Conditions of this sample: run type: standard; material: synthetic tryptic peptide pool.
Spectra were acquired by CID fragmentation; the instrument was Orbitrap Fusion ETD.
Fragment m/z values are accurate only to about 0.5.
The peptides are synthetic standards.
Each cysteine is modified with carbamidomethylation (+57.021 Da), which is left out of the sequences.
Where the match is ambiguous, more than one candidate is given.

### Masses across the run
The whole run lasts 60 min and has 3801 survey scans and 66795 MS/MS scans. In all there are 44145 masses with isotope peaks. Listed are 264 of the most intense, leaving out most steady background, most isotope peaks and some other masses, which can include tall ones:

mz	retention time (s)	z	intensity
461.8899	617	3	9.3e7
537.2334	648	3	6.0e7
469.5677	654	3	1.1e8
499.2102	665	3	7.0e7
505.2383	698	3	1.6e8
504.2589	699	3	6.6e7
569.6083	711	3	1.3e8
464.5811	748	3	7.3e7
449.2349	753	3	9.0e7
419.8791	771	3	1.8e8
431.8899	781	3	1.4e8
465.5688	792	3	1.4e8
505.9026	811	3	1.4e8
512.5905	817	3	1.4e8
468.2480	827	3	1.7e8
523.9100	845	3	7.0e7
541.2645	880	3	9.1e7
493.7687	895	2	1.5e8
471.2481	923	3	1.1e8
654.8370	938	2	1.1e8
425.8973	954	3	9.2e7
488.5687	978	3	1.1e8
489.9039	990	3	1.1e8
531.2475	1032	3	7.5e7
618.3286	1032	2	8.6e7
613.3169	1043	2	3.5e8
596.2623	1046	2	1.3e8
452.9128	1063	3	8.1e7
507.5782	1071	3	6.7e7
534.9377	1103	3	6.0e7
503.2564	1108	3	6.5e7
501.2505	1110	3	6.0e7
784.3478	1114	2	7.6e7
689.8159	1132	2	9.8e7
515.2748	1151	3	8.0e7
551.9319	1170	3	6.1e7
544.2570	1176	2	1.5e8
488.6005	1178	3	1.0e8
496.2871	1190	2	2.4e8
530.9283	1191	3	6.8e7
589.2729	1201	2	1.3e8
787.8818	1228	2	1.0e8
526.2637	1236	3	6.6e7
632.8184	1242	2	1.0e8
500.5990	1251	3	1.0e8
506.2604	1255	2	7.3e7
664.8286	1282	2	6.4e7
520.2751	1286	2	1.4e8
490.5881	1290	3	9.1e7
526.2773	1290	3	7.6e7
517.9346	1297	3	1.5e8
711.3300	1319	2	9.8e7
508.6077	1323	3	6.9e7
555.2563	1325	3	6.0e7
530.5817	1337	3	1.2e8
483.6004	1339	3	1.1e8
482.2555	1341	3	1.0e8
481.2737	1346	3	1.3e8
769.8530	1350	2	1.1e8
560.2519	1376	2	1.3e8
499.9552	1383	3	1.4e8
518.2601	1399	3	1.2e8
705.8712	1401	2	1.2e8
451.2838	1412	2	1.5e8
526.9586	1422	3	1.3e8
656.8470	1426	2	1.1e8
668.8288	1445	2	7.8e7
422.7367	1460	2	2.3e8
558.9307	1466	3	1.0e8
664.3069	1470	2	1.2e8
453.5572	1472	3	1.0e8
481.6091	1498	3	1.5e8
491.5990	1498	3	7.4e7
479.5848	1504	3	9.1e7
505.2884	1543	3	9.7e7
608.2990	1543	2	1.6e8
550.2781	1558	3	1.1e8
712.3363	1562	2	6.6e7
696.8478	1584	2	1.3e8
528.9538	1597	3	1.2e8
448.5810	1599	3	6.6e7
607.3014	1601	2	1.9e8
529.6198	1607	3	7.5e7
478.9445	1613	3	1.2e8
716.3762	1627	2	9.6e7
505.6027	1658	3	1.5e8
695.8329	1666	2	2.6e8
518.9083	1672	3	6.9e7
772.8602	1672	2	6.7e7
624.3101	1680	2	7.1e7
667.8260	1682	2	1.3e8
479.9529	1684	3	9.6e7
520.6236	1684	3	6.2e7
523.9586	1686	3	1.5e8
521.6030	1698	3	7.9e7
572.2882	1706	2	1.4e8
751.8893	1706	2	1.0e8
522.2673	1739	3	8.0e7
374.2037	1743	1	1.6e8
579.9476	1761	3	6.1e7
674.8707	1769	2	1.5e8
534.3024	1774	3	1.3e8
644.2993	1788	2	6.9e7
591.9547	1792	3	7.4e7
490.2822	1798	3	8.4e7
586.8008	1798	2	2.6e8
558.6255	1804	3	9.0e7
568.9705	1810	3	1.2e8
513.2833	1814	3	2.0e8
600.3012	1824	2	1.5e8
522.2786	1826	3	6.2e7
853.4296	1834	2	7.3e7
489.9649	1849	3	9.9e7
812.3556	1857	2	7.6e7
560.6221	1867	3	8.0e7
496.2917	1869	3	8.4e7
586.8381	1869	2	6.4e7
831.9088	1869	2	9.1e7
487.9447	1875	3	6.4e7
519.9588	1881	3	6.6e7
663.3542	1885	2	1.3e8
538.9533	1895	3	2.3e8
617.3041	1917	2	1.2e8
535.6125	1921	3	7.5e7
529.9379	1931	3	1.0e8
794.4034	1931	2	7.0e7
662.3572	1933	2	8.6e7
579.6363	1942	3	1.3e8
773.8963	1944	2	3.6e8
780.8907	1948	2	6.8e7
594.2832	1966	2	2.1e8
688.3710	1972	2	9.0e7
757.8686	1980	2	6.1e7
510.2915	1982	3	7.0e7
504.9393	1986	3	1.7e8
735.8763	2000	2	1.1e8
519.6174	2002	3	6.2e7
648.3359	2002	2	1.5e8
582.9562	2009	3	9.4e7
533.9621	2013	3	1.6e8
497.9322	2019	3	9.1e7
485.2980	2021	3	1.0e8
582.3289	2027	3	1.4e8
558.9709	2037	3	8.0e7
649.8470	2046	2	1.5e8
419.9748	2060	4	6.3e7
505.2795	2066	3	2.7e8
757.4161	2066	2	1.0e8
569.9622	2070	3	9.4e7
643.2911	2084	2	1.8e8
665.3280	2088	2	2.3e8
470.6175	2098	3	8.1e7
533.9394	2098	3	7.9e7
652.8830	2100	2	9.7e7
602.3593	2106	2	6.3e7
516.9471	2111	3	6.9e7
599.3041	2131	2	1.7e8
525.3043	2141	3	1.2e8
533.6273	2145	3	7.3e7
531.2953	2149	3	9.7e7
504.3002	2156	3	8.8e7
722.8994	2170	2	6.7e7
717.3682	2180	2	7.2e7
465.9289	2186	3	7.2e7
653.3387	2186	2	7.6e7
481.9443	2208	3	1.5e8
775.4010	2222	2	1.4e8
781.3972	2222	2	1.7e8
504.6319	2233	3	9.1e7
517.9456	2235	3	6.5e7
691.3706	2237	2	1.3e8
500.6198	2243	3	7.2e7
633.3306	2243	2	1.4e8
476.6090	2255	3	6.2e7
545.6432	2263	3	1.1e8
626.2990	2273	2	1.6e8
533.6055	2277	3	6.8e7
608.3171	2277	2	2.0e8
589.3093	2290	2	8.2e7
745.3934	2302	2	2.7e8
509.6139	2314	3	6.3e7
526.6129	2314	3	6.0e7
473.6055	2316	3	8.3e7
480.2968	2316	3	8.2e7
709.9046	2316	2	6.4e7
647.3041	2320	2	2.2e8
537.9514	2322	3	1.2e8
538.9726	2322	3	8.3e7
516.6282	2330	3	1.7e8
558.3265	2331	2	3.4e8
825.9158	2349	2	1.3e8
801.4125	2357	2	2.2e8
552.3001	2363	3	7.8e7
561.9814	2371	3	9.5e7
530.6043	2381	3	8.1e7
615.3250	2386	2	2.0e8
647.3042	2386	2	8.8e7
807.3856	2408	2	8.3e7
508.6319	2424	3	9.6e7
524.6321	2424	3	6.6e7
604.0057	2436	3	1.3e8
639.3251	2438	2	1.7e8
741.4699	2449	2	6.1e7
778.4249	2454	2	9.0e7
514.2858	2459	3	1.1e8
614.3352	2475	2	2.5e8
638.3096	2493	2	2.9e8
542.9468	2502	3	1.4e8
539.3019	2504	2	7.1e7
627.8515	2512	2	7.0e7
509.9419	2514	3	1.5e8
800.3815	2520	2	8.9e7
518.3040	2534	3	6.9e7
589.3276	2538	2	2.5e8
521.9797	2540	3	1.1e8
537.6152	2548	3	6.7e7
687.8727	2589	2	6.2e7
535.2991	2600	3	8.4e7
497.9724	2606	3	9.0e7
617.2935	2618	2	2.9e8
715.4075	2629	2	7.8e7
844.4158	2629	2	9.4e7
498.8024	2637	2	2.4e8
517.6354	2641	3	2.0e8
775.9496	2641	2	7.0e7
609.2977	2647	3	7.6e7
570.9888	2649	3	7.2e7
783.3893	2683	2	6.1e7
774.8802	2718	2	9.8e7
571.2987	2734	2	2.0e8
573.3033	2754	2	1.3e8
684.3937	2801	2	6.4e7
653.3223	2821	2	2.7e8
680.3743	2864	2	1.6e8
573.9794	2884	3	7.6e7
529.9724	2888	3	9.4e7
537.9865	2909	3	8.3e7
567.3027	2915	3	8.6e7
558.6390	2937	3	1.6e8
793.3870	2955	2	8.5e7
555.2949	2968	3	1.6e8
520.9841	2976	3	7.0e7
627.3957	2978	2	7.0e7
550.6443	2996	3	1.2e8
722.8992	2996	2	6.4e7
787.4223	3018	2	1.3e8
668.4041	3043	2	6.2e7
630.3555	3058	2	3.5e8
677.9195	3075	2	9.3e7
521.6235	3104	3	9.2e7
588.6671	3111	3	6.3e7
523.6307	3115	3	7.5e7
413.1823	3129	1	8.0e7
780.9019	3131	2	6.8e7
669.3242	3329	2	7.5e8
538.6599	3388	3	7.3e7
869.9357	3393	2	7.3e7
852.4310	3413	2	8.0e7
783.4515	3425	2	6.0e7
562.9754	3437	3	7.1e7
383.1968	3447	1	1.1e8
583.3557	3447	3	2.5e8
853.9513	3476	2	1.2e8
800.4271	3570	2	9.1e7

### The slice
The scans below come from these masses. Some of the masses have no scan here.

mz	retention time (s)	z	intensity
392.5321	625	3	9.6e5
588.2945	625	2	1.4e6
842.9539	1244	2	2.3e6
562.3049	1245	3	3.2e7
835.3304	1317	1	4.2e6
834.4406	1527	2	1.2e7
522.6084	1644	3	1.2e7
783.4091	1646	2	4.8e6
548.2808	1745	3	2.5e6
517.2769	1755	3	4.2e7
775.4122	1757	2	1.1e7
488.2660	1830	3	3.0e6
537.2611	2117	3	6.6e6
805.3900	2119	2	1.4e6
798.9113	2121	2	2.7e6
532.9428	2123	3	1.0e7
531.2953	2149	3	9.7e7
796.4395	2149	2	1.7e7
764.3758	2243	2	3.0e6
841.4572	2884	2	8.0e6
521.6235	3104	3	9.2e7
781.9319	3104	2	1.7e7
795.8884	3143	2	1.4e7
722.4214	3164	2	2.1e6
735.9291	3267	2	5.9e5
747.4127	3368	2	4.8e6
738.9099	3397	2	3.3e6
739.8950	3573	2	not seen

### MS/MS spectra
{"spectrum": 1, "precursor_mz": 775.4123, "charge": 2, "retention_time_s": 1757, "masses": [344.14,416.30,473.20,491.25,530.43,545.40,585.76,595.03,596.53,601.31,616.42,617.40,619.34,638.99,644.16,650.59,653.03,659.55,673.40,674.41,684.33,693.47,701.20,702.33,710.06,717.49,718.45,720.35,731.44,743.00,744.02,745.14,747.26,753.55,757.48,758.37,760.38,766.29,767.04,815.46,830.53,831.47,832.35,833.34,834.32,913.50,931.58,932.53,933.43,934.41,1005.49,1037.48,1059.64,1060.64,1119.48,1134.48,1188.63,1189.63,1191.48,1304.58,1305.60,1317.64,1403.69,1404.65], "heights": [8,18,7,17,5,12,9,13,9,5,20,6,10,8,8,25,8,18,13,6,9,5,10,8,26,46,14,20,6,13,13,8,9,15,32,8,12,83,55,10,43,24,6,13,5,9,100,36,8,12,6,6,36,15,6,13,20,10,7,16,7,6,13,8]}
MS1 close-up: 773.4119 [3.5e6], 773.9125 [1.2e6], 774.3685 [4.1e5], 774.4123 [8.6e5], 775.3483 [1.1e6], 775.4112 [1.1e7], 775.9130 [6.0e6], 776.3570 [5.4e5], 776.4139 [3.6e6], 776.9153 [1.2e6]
Peak identities: {"y4": 416.30, "y5": 545.40, "y6": 616.42, "y7": 717.49, "y8": 830.53, "y9": 931.58, "y10": 1059.64, "y10 2+": 530.43, "y11": 1188.63, "y11 2+": 595.03, "y12": 1317.64, "y12 2+": 659.55, "y13 2+": 710.06, "b4": 491.25, "b5": 619.34, "b6": 720.35, "b7": 833.34, "b8": 934.41, "b9": 1005.49, "b10": 1134.48, "b11": 1191.48, "b11 2+": 596.53, "b12": 1304.58, "b12 2+": 653.03, "b13": 1403.69, "b3-H2O": 344.14, "b4-H2O": 473.20, "b5-H2O": 601.31, "b7-H2O": 815.46, "precursor-H2O 2+": 766.29, "y6 iso1": 617.40, "y7 iso1": 718.45, "y8 iso1": 831.47, "b7 iso1": 834.32, "y9 iso1": 932.53, "y10 iso1": 1060.64, "y11 iso1": 1189.63, "b12 iso1": 1305.60, "b13 iso1": 1404.65}
Leading candidate: MTEEKTLTAEGLVK
Est. probability: 99%
Competing matches: -

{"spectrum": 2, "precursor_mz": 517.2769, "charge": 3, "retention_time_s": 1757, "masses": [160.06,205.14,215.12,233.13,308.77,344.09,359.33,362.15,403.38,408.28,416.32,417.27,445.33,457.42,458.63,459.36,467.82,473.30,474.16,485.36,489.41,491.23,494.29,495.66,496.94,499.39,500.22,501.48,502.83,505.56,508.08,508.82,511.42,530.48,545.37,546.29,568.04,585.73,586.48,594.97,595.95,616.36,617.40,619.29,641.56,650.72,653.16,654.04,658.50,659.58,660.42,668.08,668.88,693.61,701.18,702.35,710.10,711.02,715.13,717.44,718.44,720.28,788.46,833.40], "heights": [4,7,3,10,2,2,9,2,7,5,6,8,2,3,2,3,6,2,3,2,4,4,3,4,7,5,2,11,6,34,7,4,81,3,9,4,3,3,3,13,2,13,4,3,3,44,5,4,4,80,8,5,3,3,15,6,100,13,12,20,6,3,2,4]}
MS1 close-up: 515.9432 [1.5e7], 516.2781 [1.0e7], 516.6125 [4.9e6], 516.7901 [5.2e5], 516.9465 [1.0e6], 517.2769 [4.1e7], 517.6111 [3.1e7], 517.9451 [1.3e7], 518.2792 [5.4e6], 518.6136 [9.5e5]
Same neutral mass as scan 1, at another charge and at about the same time. Recurring here: scan 1's y4, y5, y6, y7, y10 2+, y11 2+, y12 2+ and y13 2+.
Peak identities: {"y3": 359.33, "y4": 416.32, "y5": 545.37, "y6": 616.36, "y7": 717.44, "y10 2+": 530.48, "y11 2+": 594.97, "y12 2+": 659.58, "y13 2+": 710.10, "b2": 233.13, "b3": 362.15, "b4": 491.23, "b5": 619.29, "b6": 720.28, "b7": 833.40, "b7 2+": 417.27, "y13-H2O 2+": 701.18, "b2-H2O": 215.12, "a2": 205.14, "precursor-H2O 3+": 511.42, "y5 iso1": 546.29, "y6 iso1": 617.40, "y7 iso1": 718.44}
Leading candidate: MTEEKTLTAEGLVK
Est. probability: 99%
Competing matches: -

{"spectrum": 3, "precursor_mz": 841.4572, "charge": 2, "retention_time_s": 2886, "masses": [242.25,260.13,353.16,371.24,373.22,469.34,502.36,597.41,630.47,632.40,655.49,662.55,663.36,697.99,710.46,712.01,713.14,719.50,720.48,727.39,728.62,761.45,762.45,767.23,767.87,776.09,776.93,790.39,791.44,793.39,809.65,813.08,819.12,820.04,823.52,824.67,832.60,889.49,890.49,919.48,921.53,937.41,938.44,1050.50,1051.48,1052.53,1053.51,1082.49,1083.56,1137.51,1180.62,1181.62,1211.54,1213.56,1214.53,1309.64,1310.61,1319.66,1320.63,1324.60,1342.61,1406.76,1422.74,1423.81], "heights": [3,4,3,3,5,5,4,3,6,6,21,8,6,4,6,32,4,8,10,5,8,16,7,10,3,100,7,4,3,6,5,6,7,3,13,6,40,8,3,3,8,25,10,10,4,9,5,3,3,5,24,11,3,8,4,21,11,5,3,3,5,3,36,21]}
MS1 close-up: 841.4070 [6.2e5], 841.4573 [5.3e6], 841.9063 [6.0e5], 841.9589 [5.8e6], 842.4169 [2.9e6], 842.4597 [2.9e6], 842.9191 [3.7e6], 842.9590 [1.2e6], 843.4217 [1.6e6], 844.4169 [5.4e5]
Peak identities: {"y2": 260.13, "y3": 373.22, "y4": 502.36, "y5": 630.47, "y6": 793.39, "y7": 921.53, "y8": 1050.50, "y9": 1213.56, "y10": 1342.61, "b4": 469.34, "b5": 632.40, "b6": 761.45, "b7": 889.49, "b8": 1052.53, "b9": 1180.62, "b10": 1309.64, "b10 2+": 655.49, "b11": 1422.74, "b11 2+": 712.01, "y10-H2O": 1324.60, "b12 2+ or y12-H2O 2+": 776.09, "precursor-H2O 2+": 832.60, "b6 iso1": 762.45, "b7 iso1": 890.49, "y8 iso1": 1051.48, "b8 iso1": 1053.51, "b9 iso1": 1181.62, "y9 iso1": 1214.53, "b10 iso1": 1310.61, "b11 iso1": 1423.81}
Leading candidate: LLLEYEKYQELQL
Est. probability: 99%
Competing matches: -

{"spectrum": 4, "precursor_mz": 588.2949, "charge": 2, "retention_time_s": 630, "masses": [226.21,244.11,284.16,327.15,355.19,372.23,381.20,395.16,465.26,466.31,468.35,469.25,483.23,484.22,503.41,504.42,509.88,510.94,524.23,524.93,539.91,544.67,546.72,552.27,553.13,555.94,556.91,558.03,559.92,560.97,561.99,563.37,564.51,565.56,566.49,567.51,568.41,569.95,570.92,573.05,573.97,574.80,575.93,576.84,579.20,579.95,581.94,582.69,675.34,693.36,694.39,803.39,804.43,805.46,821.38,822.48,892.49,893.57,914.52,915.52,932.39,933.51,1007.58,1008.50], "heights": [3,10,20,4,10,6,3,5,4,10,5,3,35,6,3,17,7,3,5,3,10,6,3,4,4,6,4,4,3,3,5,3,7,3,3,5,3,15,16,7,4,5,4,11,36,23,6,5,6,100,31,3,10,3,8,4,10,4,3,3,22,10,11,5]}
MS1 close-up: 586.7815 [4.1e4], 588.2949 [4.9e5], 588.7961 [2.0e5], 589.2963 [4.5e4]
Peak identities: {"y2": 244.11, "y3": 381.20, "y4": 468.35, "y6": 693.36, "y7": 821.38, "y8": 892.49, "y9": 1007.58, "y9 2+": 504.42, "y10 2+": 539.91, "b3": 284.16, "b4": 355.19, "b5": 483.23, "b9": 932.39, "y2-H2O": 226.21, "y6-H2O": 675.34, "y7-H2O": 803.39, "y7-NH3": 804.43, "b5-H2O": 465.26, "a4": 327.15, "a6": 552.27, "precursor-H2O 2+": 579.20, "b5 iso1": 484.22, "y6 iso1": 694.39, "y7-NH3 iso1": 805.46, "y7 iso1": 822.48, "y8 iso1": 893.57, "b9 iso1": 933.51, "y9 iso1": 1008.50}
Leading candidate: PADAQPQSHPK
Est. probability: 99%
Competing matches: -

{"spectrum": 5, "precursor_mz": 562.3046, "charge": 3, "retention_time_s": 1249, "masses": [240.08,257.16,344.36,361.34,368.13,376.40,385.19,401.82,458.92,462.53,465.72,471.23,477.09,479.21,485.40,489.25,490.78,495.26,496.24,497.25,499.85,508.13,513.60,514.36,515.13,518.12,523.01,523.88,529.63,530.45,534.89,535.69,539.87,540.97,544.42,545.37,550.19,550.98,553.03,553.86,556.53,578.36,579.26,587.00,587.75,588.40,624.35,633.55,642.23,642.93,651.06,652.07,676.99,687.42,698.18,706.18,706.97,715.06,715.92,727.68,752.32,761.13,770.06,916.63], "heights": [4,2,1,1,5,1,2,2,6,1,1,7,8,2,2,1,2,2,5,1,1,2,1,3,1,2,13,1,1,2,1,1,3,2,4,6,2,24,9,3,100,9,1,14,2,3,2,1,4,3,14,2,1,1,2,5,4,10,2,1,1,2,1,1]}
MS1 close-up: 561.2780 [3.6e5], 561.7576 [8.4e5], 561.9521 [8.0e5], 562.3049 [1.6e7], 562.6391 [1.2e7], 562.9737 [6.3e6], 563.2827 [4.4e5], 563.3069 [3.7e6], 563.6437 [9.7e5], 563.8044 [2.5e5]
Peak identities: {"y5": 588.40, "y8 2+": 458.92, "y9 2+": 523.01, "y10 2+": 587.00, "y11 2+": 651.06, "y12 2+": 715.06, "y12 3+": 477.09, "b2": 257.16, "b2-NH3": 240.08, "b3-NH3": 368.13, "b4-NH3": 496.24, "b5-NH3": 624.35, "precursor-H2O 3+": 556.53, "b4-NH3 iso1": 497.25}
Leading candidate: QQQQQQNDVVKLTK
Est. probability: 99%
Competing matches: -

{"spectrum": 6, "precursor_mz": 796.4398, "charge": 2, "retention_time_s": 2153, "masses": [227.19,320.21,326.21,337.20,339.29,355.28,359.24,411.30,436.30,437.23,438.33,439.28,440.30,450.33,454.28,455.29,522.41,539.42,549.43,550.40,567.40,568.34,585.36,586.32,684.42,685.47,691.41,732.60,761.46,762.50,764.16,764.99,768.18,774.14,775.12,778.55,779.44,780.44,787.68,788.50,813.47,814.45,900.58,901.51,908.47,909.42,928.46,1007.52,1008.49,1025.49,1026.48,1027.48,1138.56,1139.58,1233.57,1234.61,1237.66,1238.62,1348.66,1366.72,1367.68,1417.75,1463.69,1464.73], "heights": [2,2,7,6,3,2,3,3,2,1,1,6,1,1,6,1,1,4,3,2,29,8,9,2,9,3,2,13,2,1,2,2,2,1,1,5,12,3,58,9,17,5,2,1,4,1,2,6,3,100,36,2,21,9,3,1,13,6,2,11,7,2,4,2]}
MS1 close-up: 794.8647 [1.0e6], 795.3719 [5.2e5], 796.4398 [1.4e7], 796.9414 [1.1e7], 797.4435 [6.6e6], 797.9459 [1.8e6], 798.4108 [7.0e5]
Peak identities: {"y3": 359.24, "y5": 585.36, "y6": 684.42, "y7": 813.47, "y8": 928.46, "y9": 1025.49, "y10": 1138.56, "y11": 1237.66, "y12": 1366.72, "y13": 1463.69, "y13 2+": 732.60, "b4": 454.28, "b5": 567.40, "b7": 779.44, "b8": 908.47, "b11": 1233.57, "b13": 1417.75, "b3-H2O": 337.20, "b4-H2O": 436.30, "b5-H2O": 549.43, "b7-H2O": 761.46, "a5": 539.42, "precursor-H2O 2+": 787.68, "b4 iso1": 455.29, "y5 iso1": 586.32, "y6 iso1": 685.47, "b7 iso1": 780.44, "y7 iso1": 814.45, "b8 iso1": 909.42, "y9 iso1": 1026.48, "y10 iso1": 1139.58, "b11 iso1": 1234.61, "y11 iso1": 1238.62, "y12 iso1": 1367.68, "y13 iso1": 1464.73}
Leading candidate: KPEVLPDEVPEALR
Est. probability: 99%
Competing matches: -

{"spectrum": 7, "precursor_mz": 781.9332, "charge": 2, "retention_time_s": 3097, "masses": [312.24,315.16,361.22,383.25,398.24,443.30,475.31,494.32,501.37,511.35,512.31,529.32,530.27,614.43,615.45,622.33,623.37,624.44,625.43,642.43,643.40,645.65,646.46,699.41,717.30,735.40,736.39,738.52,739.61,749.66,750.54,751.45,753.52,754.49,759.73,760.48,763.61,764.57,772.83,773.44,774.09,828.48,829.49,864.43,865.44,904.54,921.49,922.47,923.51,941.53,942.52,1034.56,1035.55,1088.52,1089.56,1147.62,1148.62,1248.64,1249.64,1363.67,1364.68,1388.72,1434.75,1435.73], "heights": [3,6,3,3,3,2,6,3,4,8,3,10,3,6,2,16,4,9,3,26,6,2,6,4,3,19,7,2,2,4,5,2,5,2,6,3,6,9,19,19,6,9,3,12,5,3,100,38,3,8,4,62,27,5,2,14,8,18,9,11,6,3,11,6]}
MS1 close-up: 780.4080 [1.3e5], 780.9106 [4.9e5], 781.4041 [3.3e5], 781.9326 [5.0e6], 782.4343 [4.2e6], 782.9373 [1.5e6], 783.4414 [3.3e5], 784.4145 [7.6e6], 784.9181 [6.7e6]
Peak identities: {"y3": 361.22, "y4": 475.31, "y5": 622.33, "y6": 735.40, "y7": 864.43, "y8": 921.49, "y9": 1034.56, "y10": 1147.62, "y11": 1248.64, "y12": 1363.67, "y13": 1434.75, "b3": 315.16, "b5": 529.32, "b6": 642.43, "b7": 699.41, "b8": 828.48, "b9": 941.53, "b10": 1088.52, "b13": 1388.72, "y8-NH3": 904.54, "b4-H2O": 398.24, "b5-H2O": 511.35, "b6-H2O": 624.44, "a5": 501.37, "a6": 614.43, "precursor-H2O 2+": 772.83, "b5 iso1": 530.27, "y5 iso1": 623.37, "b6 iso1": 643.40, "y6 iso1": 736.39, "b8 iso1": 829.49, "y7 iso1": 865.44, "y8 iso1": 922.47, "b9 iso1": 942.52, "y9 iso1": 1035.55, "b10 iso1": 1089.56, "y10 iso1": 1148.62, "y11 iso1": 1249.64, "y12 iso1": 1364.68, "y13 iso1": 1435.73}
Leading candidate: KADTLIGEIFNSVR
Est. probability: 99%
Competing matches: -

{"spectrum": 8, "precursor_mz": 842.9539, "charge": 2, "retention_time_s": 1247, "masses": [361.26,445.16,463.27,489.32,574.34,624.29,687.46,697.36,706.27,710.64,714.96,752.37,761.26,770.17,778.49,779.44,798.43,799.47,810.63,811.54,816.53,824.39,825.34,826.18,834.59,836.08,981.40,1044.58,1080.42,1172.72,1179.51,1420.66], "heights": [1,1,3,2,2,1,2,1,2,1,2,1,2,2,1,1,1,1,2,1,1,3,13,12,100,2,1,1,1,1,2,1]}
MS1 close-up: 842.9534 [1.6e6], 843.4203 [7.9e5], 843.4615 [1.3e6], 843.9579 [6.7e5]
Peak identities: {"y3": 361.26, "y4": 489.32, "y6": 687.46, "y12 2+": 714.96}
Leading candidate: QQQQQQNDVVKLTK
Est. probability: 99%
Competing matches: -

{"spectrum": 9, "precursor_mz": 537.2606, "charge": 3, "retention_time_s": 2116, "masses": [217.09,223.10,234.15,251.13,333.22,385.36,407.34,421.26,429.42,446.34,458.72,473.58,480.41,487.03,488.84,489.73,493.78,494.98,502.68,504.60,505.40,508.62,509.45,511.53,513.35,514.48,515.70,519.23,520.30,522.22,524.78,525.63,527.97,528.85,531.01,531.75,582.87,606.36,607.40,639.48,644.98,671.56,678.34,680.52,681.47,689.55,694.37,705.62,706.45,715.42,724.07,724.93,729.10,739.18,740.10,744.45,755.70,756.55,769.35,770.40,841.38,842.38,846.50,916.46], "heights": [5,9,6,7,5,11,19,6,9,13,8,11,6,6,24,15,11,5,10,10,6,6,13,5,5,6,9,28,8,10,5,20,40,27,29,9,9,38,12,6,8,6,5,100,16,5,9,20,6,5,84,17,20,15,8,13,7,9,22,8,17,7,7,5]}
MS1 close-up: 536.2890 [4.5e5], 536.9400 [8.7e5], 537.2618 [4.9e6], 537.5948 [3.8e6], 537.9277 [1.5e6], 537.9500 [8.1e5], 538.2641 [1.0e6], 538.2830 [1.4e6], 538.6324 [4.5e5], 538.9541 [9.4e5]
Peak identities: {"y2": 234.15, "y3": 333.22, "y4": 446.34, "y5": 606.36, "y6": 769.35, "y6 2+": 385.36, "y7": 916.46, "y7 2+": 458.72, "y10 2+": 644.98, "y11 2+": 680.52, "y12 2+": 724.07, "b2": 251.13, "b6": 694.37, "b7": 841.38, "b7 2+": 421.26, "b8 2+": 502.68, "b9 2+": 582.87, "b10 2+": 639.48, "y2-NH3": 217.09, "b8-H2O 2+": 493.78, "a2": 223.10, "y5 iso1": 607.40, "y6 iso1": 770.40, "b7 iso1": 842.38}
Leading candidate: YSARTDFYCLVSK
Est. probability: 99%
Competing matches: -

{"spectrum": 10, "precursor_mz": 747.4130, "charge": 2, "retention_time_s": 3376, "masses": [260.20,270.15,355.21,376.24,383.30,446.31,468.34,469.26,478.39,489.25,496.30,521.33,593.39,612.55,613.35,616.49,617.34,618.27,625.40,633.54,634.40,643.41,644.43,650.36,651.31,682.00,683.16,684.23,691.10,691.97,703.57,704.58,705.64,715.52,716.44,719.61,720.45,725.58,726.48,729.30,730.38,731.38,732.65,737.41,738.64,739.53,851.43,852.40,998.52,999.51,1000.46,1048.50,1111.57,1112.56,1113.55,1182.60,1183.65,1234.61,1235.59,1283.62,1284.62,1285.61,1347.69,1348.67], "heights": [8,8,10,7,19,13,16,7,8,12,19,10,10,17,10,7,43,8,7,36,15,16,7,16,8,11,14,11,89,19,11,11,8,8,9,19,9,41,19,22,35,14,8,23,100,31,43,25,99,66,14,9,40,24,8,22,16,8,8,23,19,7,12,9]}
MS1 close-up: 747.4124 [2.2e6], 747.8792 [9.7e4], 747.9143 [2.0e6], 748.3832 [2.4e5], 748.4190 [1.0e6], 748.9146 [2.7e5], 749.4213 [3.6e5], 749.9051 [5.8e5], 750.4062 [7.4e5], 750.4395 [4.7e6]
Peak identities: {"y2": 260.20, "y3": 446.31, "y4": 593.39, "y5": 650.36, "y6": 737.41, "y7": 851.43, "y8": 998.52, "y9": 1111.57, "y10": 1182.60, "y11": 1283.62, "y12 2+": 691.10, "b4": 383.30, "b5": 496.30, "b6": 643.41, "b10": 1048.50, "b11": 1234.61, "b12": 1347.69, "b5-H2O": 478.39, "b6-H2O": 625.40, "a4": 355.21, "a5": 468.34, "precursor-H2O 2+": 738.64, "b6 iso1": 644.43, "y5 iso1": 651.31, "y7 iso1": 852.40, "y8 iso1": 999.51, "y9 iso1": 1112.56, "y10 iso1": 1183.65, "y11 iso1": 1284.62, "b12 iso1": 1348.67}
Leading candidate: LPTALFNSGFWLK
Est. probability: 99%
Competing matches: -

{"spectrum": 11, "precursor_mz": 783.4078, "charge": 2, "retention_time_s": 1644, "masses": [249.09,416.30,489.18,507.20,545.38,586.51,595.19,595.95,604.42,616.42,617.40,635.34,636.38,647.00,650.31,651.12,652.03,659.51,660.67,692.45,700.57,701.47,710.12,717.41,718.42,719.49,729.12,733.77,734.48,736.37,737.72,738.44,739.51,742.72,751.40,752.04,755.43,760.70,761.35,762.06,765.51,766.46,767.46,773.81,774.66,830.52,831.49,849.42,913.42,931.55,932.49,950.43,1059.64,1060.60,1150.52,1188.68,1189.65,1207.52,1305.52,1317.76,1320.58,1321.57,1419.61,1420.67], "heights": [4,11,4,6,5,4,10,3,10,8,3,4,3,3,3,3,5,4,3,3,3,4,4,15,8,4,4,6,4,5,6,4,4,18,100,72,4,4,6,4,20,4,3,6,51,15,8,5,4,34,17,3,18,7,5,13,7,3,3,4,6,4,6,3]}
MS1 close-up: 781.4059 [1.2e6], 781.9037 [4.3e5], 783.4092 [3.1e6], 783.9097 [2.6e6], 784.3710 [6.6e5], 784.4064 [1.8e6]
Against scan 1, this peptide measures about 15.99 Da heavier. Shared peaks include that scan's y6, y7, y8, y9, y10, y11, y12 and y12 2+. Shifted by that mass: that scan's b4 to 507.20, b5 to 635.34, b6 to 736.37, b7 to 849.42, b8 to 950.43.
Peak identities: {"y4": 416.30, "y5": 545.38, "y6": 616.42, "y7": 717.41, "y8": 830.52, "y9": 931.55, "y10": 1059.64, "y11": 1188.68, "y12": 1317.76, "y12 2+": 659.51, "b2": 249.09, "b4": 507.20, "b5": 635.34, "b6": 736.37, "b7": 849.42, "b8": 950.43, "b10": 1150.52, "b11": 1207.52, "b11 2+": 604.42, "b12": 1320.58, "b13": 1419.61, "b4-H2O": 489.18, "y11 2+ or b11-H2O 2+": 595.19, "precursor-H2O 2+": 774.66, "y7 iso1": 718.42, "y10 iso1": 1060.60, "b12 iso1": 1321.57, "b13 iso1": 1420.67}
Leading candidate: M[Oxidation]TEEKTLTAEGLVK
Est. probability: 99%
Competing matches: -

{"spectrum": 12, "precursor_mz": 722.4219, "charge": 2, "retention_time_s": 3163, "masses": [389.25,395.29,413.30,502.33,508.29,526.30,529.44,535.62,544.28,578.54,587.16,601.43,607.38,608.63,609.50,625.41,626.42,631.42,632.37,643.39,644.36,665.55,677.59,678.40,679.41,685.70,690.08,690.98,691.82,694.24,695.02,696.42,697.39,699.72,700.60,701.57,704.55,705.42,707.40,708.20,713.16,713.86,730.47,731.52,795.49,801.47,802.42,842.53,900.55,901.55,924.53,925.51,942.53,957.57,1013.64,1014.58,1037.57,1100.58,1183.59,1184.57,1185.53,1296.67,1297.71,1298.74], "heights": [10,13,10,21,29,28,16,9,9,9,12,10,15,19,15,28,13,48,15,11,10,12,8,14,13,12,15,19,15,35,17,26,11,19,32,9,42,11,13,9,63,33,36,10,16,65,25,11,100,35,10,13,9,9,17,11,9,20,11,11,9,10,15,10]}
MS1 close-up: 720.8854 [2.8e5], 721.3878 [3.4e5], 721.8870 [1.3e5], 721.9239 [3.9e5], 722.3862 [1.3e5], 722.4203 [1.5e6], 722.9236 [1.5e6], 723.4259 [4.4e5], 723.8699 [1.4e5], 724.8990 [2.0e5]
Peak identities: {"y3": 389.25, "y4": 502.33, "y5": 631.42, "y6": 730.47, "y7": 801.47, "y8": 900.55, "y9": 1013.64, "y10": 1100.58, "y11 2+": 607.38, "b5": 544.28, "b6": 643.39, "b9": 942.53, "b12": 1297.71, "b4-H2O": 413.30, "b5-H2O": 526.30, "b6-H2O": 625.41, "b7-H2O": 696.42, "b8-H2O": 795.49, "b9-H2O": 924.53, "b10-H2O": 1037.57, "precursor-H2O 2+": 713.16, "b6-H2O iso1": 626.42, "y5 iso1": 632.37, "b7-H2O iso1": 697.39, "y6 iso1": 731.52, "y7 iso1": 802.42, "y8 iso1": 901.55, "y9 iso1": 1014.58, "b12 iso1": 1298.74}
Leading candidate: ETLSIVAVELELK
Est. probability: 99%
Competing matches: -

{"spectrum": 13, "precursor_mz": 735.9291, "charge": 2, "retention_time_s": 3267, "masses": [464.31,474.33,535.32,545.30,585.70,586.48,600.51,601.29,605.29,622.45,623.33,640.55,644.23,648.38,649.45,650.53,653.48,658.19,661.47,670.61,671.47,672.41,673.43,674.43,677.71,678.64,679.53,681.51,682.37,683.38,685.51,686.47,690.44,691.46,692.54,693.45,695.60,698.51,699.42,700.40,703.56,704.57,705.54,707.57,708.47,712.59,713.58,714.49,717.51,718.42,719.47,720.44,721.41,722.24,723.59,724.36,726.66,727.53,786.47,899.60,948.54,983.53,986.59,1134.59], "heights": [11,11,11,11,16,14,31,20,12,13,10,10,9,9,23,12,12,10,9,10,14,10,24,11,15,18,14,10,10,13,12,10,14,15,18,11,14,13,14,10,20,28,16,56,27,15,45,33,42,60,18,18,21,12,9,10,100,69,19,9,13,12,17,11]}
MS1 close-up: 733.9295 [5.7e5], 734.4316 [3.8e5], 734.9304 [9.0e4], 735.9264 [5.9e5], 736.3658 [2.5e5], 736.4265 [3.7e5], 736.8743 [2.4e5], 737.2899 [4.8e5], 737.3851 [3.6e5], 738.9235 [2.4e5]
Peak identities: {"y4": 474.33, "y5": 545.30, "y6": 673.43, "y7": 786.47, "y8": 899.60, "y9": 986.59, "b6": 685.51, "precursor-H2O 2+": 726.66, "y6 iso1": 674.43}
Leading candidate: ELLESLLQADIVK
Est. probability: 99%
Competing matches: -

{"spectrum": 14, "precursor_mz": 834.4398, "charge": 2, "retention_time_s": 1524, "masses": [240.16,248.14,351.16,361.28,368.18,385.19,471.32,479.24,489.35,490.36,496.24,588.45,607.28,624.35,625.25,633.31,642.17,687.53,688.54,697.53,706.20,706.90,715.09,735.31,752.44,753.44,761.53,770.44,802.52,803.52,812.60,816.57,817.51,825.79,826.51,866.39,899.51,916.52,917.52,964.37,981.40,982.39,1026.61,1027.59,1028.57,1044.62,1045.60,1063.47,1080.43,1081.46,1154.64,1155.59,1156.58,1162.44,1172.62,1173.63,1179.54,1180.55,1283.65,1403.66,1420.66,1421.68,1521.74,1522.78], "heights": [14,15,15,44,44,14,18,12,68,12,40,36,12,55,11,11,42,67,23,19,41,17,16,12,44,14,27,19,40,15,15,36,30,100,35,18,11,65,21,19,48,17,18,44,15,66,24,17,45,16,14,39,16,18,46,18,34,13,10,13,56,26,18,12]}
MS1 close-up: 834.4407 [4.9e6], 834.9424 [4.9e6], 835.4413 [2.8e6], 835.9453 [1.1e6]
Against scan 5, the neutral mass is about 17.03 Da lighter. Recurring here: that scan's y5 and y12 2+. Moved by the same mass: that scan's b2 to 240.16.
Peak identities: {"y2": 248.14, "y3": 361.28, "y4": 489.35, "y5": 588.45, "y6": 687.53, "y7": 802.52, "y8": 916.52, "y9": 1044.62, "y10": 1172.62, "y12 2+": 715.09, "b2": 240.16, "b3": 368.18, "b4": 496.24, "b5": 624.35, "b6": 752.44, "b7": 866.39, "b8": 981.40, "b9": 1080.43, "b10": 1179.54, "b12": 1420.66, "b13": 1521.74, "b13 2+": 761.53, "y4-H2O": 471.32, "y8-NH3": 899.51, "y9-H2O": 1026.61, "y10-H2O": 1154.64, "y11-NH3": 1283.65, "b3-NH3": 351.16, "b4-NH3": 479.24, "b5-NH3": 607.28, "b6-NH3": 735.31, "b8-NH3": 964.37, "b9-NH3": 1063.47, "b10-NH3": 1162.44, "b12-NH3": 1403.66, "precursor-H2O 2+": 825.79, "y4 iso1": 490.36, "b5 iso1": 625.25, "y6 iso1": 688.54, "b6 iso1": 753.44, "y7 iso1": 803.52, "y8 iso1": 917.52, "b8 iso1": 982.39, "y9 iso1": 1045.60, "b9 iso1": 1081.46, "y10 iso1": 1173.63, "b10 iso1": 1180.55, "b12 iso1": 1421.68, "b13 iso1": 1522.78}
Leading candidate: [Gln->pyro-Glu]-QQQQQQNDVVKLTK
Est. probability: 99%
Competing matches: -

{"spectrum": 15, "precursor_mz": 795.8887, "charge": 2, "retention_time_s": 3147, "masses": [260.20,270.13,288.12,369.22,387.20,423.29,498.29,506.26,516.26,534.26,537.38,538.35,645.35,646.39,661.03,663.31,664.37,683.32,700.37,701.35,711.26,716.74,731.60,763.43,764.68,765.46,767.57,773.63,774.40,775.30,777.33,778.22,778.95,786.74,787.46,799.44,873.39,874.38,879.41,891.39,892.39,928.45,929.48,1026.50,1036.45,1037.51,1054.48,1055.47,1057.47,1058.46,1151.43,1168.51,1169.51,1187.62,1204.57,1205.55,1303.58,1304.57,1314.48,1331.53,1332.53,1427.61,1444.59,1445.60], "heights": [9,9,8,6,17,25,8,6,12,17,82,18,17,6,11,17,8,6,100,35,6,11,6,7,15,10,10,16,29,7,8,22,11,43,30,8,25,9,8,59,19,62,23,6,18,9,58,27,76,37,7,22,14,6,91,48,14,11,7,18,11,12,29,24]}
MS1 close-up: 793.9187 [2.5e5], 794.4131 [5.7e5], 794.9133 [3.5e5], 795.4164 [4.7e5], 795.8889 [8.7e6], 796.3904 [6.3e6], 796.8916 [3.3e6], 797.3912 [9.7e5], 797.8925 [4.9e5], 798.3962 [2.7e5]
Peak identities: {"y2": 260.20, "y3": 423.29, "y4": 537.38, "y5": 700.37, "y6": 799.44, "y7": 928.45, "y8": 1057.47, "y9": 1204.57, "y10": 1303.58, "y12 2+": 767.57, "b3": 288.12, "b4": 387.20, "b5": 534.26, "b6": 663.31, "b8": 891.39, "b9": 1054.48, "b10": 1168.51, "b11": 1331.53, "b12": 1444.59, "y5-NH3": 683.32, "y9-NH3": 1187.62, "b3-H2O": 270.13, "b4-H2O": 369.22, "b5-H2O": 516.26, "b6-H2O": 645.35, "b7-H2O": 774.40, "b8-H2O": 873.39, "b9-H2O": 1036.45, "b10-NH3": 1151.43, "b11-NH3": 1314.48, "b12-NH3": 1427.61, "a5": 506.26, "a9": 1026.50, "precursor-H2O 2+": 786.74, "y4 iso1": 538.35, "b6-H2O iso1": 646.39, "b6 iso1": 664.37, "y5 iso1": 701.35, "b8-H2O iso1": 874.38, "b8 iso1": 892.39, "y7 iso1": 929.48, "b9-H2O iso1": 1037.51, "b9 iso1": 1055.47, "y8 iso1": 1058.46, "b10 iso1": 1169.51, "y9 iso1": 1205.55, "y10 iso1": 1304.57, "b11 iso1": 1332.53, "b12 iso1": 1445.60}
Leading candidate: GTEVFEEVYNYLK
Est. probability: 99%
Competing matches: -

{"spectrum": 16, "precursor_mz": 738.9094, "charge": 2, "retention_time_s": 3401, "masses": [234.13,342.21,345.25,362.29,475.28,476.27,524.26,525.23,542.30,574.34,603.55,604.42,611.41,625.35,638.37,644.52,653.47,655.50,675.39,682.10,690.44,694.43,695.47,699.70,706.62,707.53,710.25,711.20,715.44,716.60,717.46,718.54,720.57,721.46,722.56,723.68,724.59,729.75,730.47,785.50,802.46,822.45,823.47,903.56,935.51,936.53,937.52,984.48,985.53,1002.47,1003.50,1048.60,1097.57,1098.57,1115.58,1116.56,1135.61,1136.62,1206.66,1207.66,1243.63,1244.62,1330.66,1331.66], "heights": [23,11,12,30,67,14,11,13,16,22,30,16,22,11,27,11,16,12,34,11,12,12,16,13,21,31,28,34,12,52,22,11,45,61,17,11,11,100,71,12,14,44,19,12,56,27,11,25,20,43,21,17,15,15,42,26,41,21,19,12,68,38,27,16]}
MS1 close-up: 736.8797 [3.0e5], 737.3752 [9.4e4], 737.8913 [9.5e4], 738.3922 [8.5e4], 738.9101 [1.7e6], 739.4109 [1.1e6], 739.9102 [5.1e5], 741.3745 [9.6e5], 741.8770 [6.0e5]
Peak identities: {"y2": 234.13, "y3": 362.29, "y4": 475.28, "y5": 574.34, "y6": 675.39, "y7": 822.45, "y8": 935.51, "y9": 1048.60, "y10": 1135.61, "y11": 1206.66, "y12 2+": 653.47, "b4": 342.21, "b6": 542.30, "b7": 655.50, "b8": 802.46, "b9": 903.56, "b10": 1002.47, "b11": 1115.58, "b12": 1243.63, "b13": 1330.66, "b6-H2O": 524.26, "b6-NH3": 525.23, "b7-NH3": 638.37, "b10-H2O": 984.48, "b11-H2O": 1097.57, "b11-NH3": 1098.57, "precursor-H2O 2+": 729.75, "y4 iso1": 476.27, "y7 iso1": 823.47, "y8 iso1": 936.53, "b10 iso1": 1003.50, "b11 iso1": 1116.56, "y10 iso1": 1136.62, "y11 iso1": 1207.66, "b12 iso1": 1244.62, "b13 iso1": 1331.66}
Leading candidate: GNVASLIM[Oxidation]TVLQSK
Est. probability: 99%
Competing matches: -

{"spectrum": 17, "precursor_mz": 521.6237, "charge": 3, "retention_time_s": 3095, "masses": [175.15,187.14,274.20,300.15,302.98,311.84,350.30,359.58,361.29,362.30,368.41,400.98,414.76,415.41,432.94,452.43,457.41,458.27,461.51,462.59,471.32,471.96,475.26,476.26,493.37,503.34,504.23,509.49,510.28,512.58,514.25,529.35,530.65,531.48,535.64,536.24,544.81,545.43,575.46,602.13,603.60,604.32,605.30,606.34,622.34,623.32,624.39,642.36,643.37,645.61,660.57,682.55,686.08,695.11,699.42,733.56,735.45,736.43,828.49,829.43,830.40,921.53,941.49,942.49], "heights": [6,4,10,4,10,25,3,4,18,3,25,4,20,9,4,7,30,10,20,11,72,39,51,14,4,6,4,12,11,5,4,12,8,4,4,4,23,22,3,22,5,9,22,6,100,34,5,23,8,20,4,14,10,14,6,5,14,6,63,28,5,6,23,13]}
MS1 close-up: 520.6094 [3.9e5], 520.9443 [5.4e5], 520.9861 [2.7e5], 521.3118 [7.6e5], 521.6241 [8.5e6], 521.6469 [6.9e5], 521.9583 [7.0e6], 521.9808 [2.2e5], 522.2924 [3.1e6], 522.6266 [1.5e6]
The same neutral mass as scan 7, at another charge and at about the same time. The peaks in common include scan 7's b7, b8, b9, y3, y4, y5, y6 and y8.
Peak identities: {"y1": 175.15, "y2": 274.20, "y3": 361.29, "y4": 475.26, "y5": 622.34, "y5 2+": 311.84, "y6": 735.45, "y6 2+": 368.41, "y7 2+": 432.94, "y8": 921.53, "y8 2+": 461.51, "y12 2+": 682.55, "b5": 529.35, "b6": 642.36, "b7": 699.42, "b7 2+": 350.30, "b8": 828.49, "b8 2+": 414.76, "b9": 941.49, "b9 2+": 471.32, "b10 2+": 544.81, "b11 2+": 602.13, "b12 2+": 645.61, "b13 2+": 695.11, "y5-H2O": 604.32, "y5-NH3": 605.30, "b13-H2O 2+": 686.08, "y3 iso1": 362.30, "y4 iso1": 476.26, "y5-NH3 iso1": 606.34, "y5 iso1": 623.32, "b6 iso1": 643.37, "y6 iso1": 736.43, "b8 iso1": 829.43, "b9 iso1": 942.49}
Leading candidate: KADTLIGEIFNSVR
Est. probability: 99%
Competing matches: -

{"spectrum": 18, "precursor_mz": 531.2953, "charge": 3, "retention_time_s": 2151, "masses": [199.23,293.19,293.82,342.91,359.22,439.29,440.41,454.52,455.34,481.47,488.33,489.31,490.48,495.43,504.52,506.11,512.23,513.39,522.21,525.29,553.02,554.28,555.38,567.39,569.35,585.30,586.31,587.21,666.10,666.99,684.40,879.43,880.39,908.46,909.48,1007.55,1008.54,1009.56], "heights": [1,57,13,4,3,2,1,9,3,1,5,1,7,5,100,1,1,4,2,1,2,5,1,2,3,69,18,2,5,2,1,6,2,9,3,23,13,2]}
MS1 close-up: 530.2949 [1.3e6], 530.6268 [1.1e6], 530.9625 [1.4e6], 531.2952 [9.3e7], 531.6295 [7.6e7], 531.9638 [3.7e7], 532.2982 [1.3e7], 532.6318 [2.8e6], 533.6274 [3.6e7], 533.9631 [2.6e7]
Same neutral mass as scan 6, in a different charge state and at about the same time. Recurring here: that scan's b5, b8, y3, y5 and y6.
Peak identities: {"y3": 359.22, "y4": 488.33, "y5": 585.30, "y5 2+": 293.19, "y6": 684.40, "y6 2+": 342.91, "y9 2+": 513.39, "b5": 567.39, "b8": 908.46, "b9": 1007.55, "b9 2+": 504.52, "b9-H2O 2+": 495.43, "y4 iso1": 489.31, "y5 iso1": 586.31, "b8 iso1": 909.48, "b9 iso1": 1008.54}
Leading candidate: KPEVLPDEVPEALR
Est. probability: 90%
Competing matches: -

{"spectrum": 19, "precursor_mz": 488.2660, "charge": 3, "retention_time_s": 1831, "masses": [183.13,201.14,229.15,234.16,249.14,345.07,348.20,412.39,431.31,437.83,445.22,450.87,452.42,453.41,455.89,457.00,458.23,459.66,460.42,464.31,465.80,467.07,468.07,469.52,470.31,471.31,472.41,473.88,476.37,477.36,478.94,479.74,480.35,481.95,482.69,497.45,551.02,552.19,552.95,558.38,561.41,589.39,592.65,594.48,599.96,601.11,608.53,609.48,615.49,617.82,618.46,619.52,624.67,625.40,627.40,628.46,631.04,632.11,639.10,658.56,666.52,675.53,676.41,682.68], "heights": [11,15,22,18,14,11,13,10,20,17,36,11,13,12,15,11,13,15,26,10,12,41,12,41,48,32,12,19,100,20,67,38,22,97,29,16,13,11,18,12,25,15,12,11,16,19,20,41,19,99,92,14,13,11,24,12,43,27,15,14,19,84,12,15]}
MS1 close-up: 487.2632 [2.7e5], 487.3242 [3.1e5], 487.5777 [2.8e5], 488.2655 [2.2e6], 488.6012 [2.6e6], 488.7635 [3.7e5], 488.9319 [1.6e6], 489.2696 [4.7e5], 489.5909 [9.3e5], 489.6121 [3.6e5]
Peak identities: {"y2": 234.16, "y4": 476.37, "y5": 589.39, "y8 2+": 497.45, "y9 2+": 561.41, "y10 2+": 617.82, "y11 2+": 675.53, "b2": 229.15, "b4": 470.31, "b7 2+": 437.83, "b9 2+": 551.02, "b10 2+": 615.49, "a2": 201.14, "y4 iso1": 477.36}
Leading candidate: LDLQKM[Oxidation]ELLESK
Est. probability: 99%
Competing matches: -

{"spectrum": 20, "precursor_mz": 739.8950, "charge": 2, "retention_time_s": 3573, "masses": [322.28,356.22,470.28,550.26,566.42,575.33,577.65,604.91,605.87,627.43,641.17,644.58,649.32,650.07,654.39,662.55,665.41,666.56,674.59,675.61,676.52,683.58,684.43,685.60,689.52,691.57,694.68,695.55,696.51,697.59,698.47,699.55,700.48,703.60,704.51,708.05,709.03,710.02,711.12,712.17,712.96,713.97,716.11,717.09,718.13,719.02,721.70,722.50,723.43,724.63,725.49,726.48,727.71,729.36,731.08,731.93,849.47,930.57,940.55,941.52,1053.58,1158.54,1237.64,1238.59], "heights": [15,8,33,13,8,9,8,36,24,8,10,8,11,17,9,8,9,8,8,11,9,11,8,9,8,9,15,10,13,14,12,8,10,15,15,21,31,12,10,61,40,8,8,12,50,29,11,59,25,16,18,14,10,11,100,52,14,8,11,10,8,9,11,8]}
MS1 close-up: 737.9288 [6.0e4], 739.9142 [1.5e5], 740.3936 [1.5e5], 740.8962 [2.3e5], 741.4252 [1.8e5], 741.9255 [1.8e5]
Peak identities: no assignments
Leading candidate: no peptide assigned

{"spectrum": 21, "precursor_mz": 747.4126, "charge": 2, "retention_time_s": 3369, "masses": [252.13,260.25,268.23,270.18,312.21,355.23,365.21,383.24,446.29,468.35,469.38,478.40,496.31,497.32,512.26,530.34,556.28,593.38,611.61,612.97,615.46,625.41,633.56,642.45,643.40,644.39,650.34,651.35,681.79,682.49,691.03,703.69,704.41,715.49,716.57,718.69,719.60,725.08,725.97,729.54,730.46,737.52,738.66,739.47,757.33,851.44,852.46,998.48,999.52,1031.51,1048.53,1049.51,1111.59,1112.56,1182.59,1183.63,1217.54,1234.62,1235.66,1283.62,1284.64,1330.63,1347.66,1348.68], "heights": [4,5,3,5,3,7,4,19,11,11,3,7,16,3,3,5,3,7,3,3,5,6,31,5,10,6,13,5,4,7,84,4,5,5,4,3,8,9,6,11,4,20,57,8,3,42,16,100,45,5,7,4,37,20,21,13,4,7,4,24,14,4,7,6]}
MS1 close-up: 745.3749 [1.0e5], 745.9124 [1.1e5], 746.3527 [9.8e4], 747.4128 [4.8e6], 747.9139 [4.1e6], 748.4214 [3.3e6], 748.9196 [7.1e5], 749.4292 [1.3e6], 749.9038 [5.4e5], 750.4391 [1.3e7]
The same precursor as scan 10 and at about the same time. Shared peaks include scan 10's y5, y6, y7, y8, y9, y10, y11 and y12 2+.
Peak identities: {"y2": 260.25, "y3": 446.29, "y4": 593.38, "y5": 650.34, "y6": 737.52, "y7": 851.44, "y8": 998.48, "y9": 1111.59, "y9 2+": 556.28, "y10": 1182.59, "y11": 1283.62, "y11 2+": 642.45, "y12 2+": 691.03, "b3": 312.21, "b4": 383.24, "b5": 496.31, "b6": 643.40, "b7": 757.33, "b10": 1048.53, "b11": 1234.62, "b12": 1347.66, "y11-H2O 2+": 633.56, "b4-H2O": 365.21, "b5-H2O": 478.40, "b6-H2O": 625.41, "b10-NH3": 1031.51, "b11-NH3": 1217.54, "b12-NH3": 1330.63, "a4": 355.23, "a5": 468.35, "a6": 615.46, "precursor-H2O 2+": 738.66, "b5 iso1": 497.32, "b6 iso1": 644.39, "y5 iso1": 651.35, "y7 iso1": 852.46, "y8 iso1": 999.52, "b10 iso1": 1049.51, "y9 iso1": 1112.56, "y10 iso1": 1183.63, "b11 iso1": 1235.66, "y11 iso1": 1284.64, "b12 iso1": 1348.68}
Leading candidate: LPTALFNSGFWLK
Est. probability: 99%
Competing matches: -

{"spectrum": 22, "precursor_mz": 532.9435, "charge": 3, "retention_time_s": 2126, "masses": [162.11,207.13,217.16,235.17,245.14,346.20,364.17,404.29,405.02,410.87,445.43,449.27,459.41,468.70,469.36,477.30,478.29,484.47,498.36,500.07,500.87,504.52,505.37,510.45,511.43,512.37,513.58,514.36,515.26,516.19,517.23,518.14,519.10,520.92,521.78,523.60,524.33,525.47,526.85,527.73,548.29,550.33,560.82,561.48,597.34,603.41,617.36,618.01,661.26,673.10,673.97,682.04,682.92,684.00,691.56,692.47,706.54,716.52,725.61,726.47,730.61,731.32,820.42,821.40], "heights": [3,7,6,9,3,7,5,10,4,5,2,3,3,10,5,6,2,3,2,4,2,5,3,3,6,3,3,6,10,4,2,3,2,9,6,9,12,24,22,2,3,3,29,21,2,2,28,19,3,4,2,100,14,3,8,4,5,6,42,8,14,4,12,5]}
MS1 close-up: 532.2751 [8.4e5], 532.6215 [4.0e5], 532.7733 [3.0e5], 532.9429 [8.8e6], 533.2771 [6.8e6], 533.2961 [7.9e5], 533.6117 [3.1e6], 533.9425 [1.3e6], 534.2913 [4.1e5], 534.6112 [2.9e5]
Peak identities: {"y4": 550.33, "y6 2+": 404.29, "y7 2+": 468.70, "y8 2+": 525.47, "y9 2+": 560.82, "y10 2+": 617.36, "y11 2+": 682.04, "y12 2+": 725.61, "b2": 235.17, "b3": 364.17, "b4": 477.30, "b5": 548.29, "b6": 661.26, "b9 2+": 524.33, "b9-H2O 2+": 515.26, "a2": 207.13, "b4 iso1": 478.29}
Leading candidate: FSELALETRFNNR
Est. probability: 99%
Competing matches: -

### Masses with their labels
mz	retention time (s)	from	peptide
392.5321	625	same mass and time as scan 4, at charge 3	PADAQPQSHPK
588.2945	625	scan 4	PADAQPQSHPK
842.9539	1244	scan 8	QQQQQQNDVVKLTK
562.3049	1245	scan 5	QQQQQQNDVVKLTK
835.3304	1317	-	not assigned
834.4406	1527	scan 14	[Gln->pyro-Glu]-QQQQQQNDVVKLTK
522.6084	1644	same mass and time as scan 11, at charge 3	M[Oxidation]TEEKTLTAEGLVK
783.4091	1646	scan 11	M[Oxidation]TEEKTLTAEGLVK
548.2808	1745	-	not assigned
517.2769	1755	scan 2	MTEEKTLTAEGLVK
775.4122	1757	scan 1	MTEEKTLTAEGLVK
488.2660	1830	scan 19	LDLQKM[Oxidation]ELLESK
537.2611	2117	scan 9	YSARTDFYCLVSK
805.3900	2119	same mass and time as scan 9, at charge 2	YSARTDFYCLVSK
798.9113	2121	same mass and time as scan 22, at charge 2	FSELALETRFNNR
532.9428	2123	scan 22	FSELALETRFNNR
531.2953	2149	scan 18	KPEVLPDEVPEALR
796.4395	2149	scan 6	KPEVLPDEVPEALR
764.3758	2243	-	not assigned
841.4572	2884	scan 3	LLLEYEKYQELQL
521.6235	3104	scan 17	KADTLIGEIFNSVR
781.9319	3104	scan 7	KADTLIGEIFNSVR
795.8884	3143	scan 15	GTEVFEEVYNYLK
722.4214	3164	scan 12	ETLSIVAVELELK
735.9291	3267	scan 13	ELLESLLQADIVK
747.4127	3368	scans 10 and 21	LPTALFNSGFWLK
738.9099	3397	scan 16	GNVASLIM[Oxidation]TVLQSK
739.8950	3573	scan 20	not assigned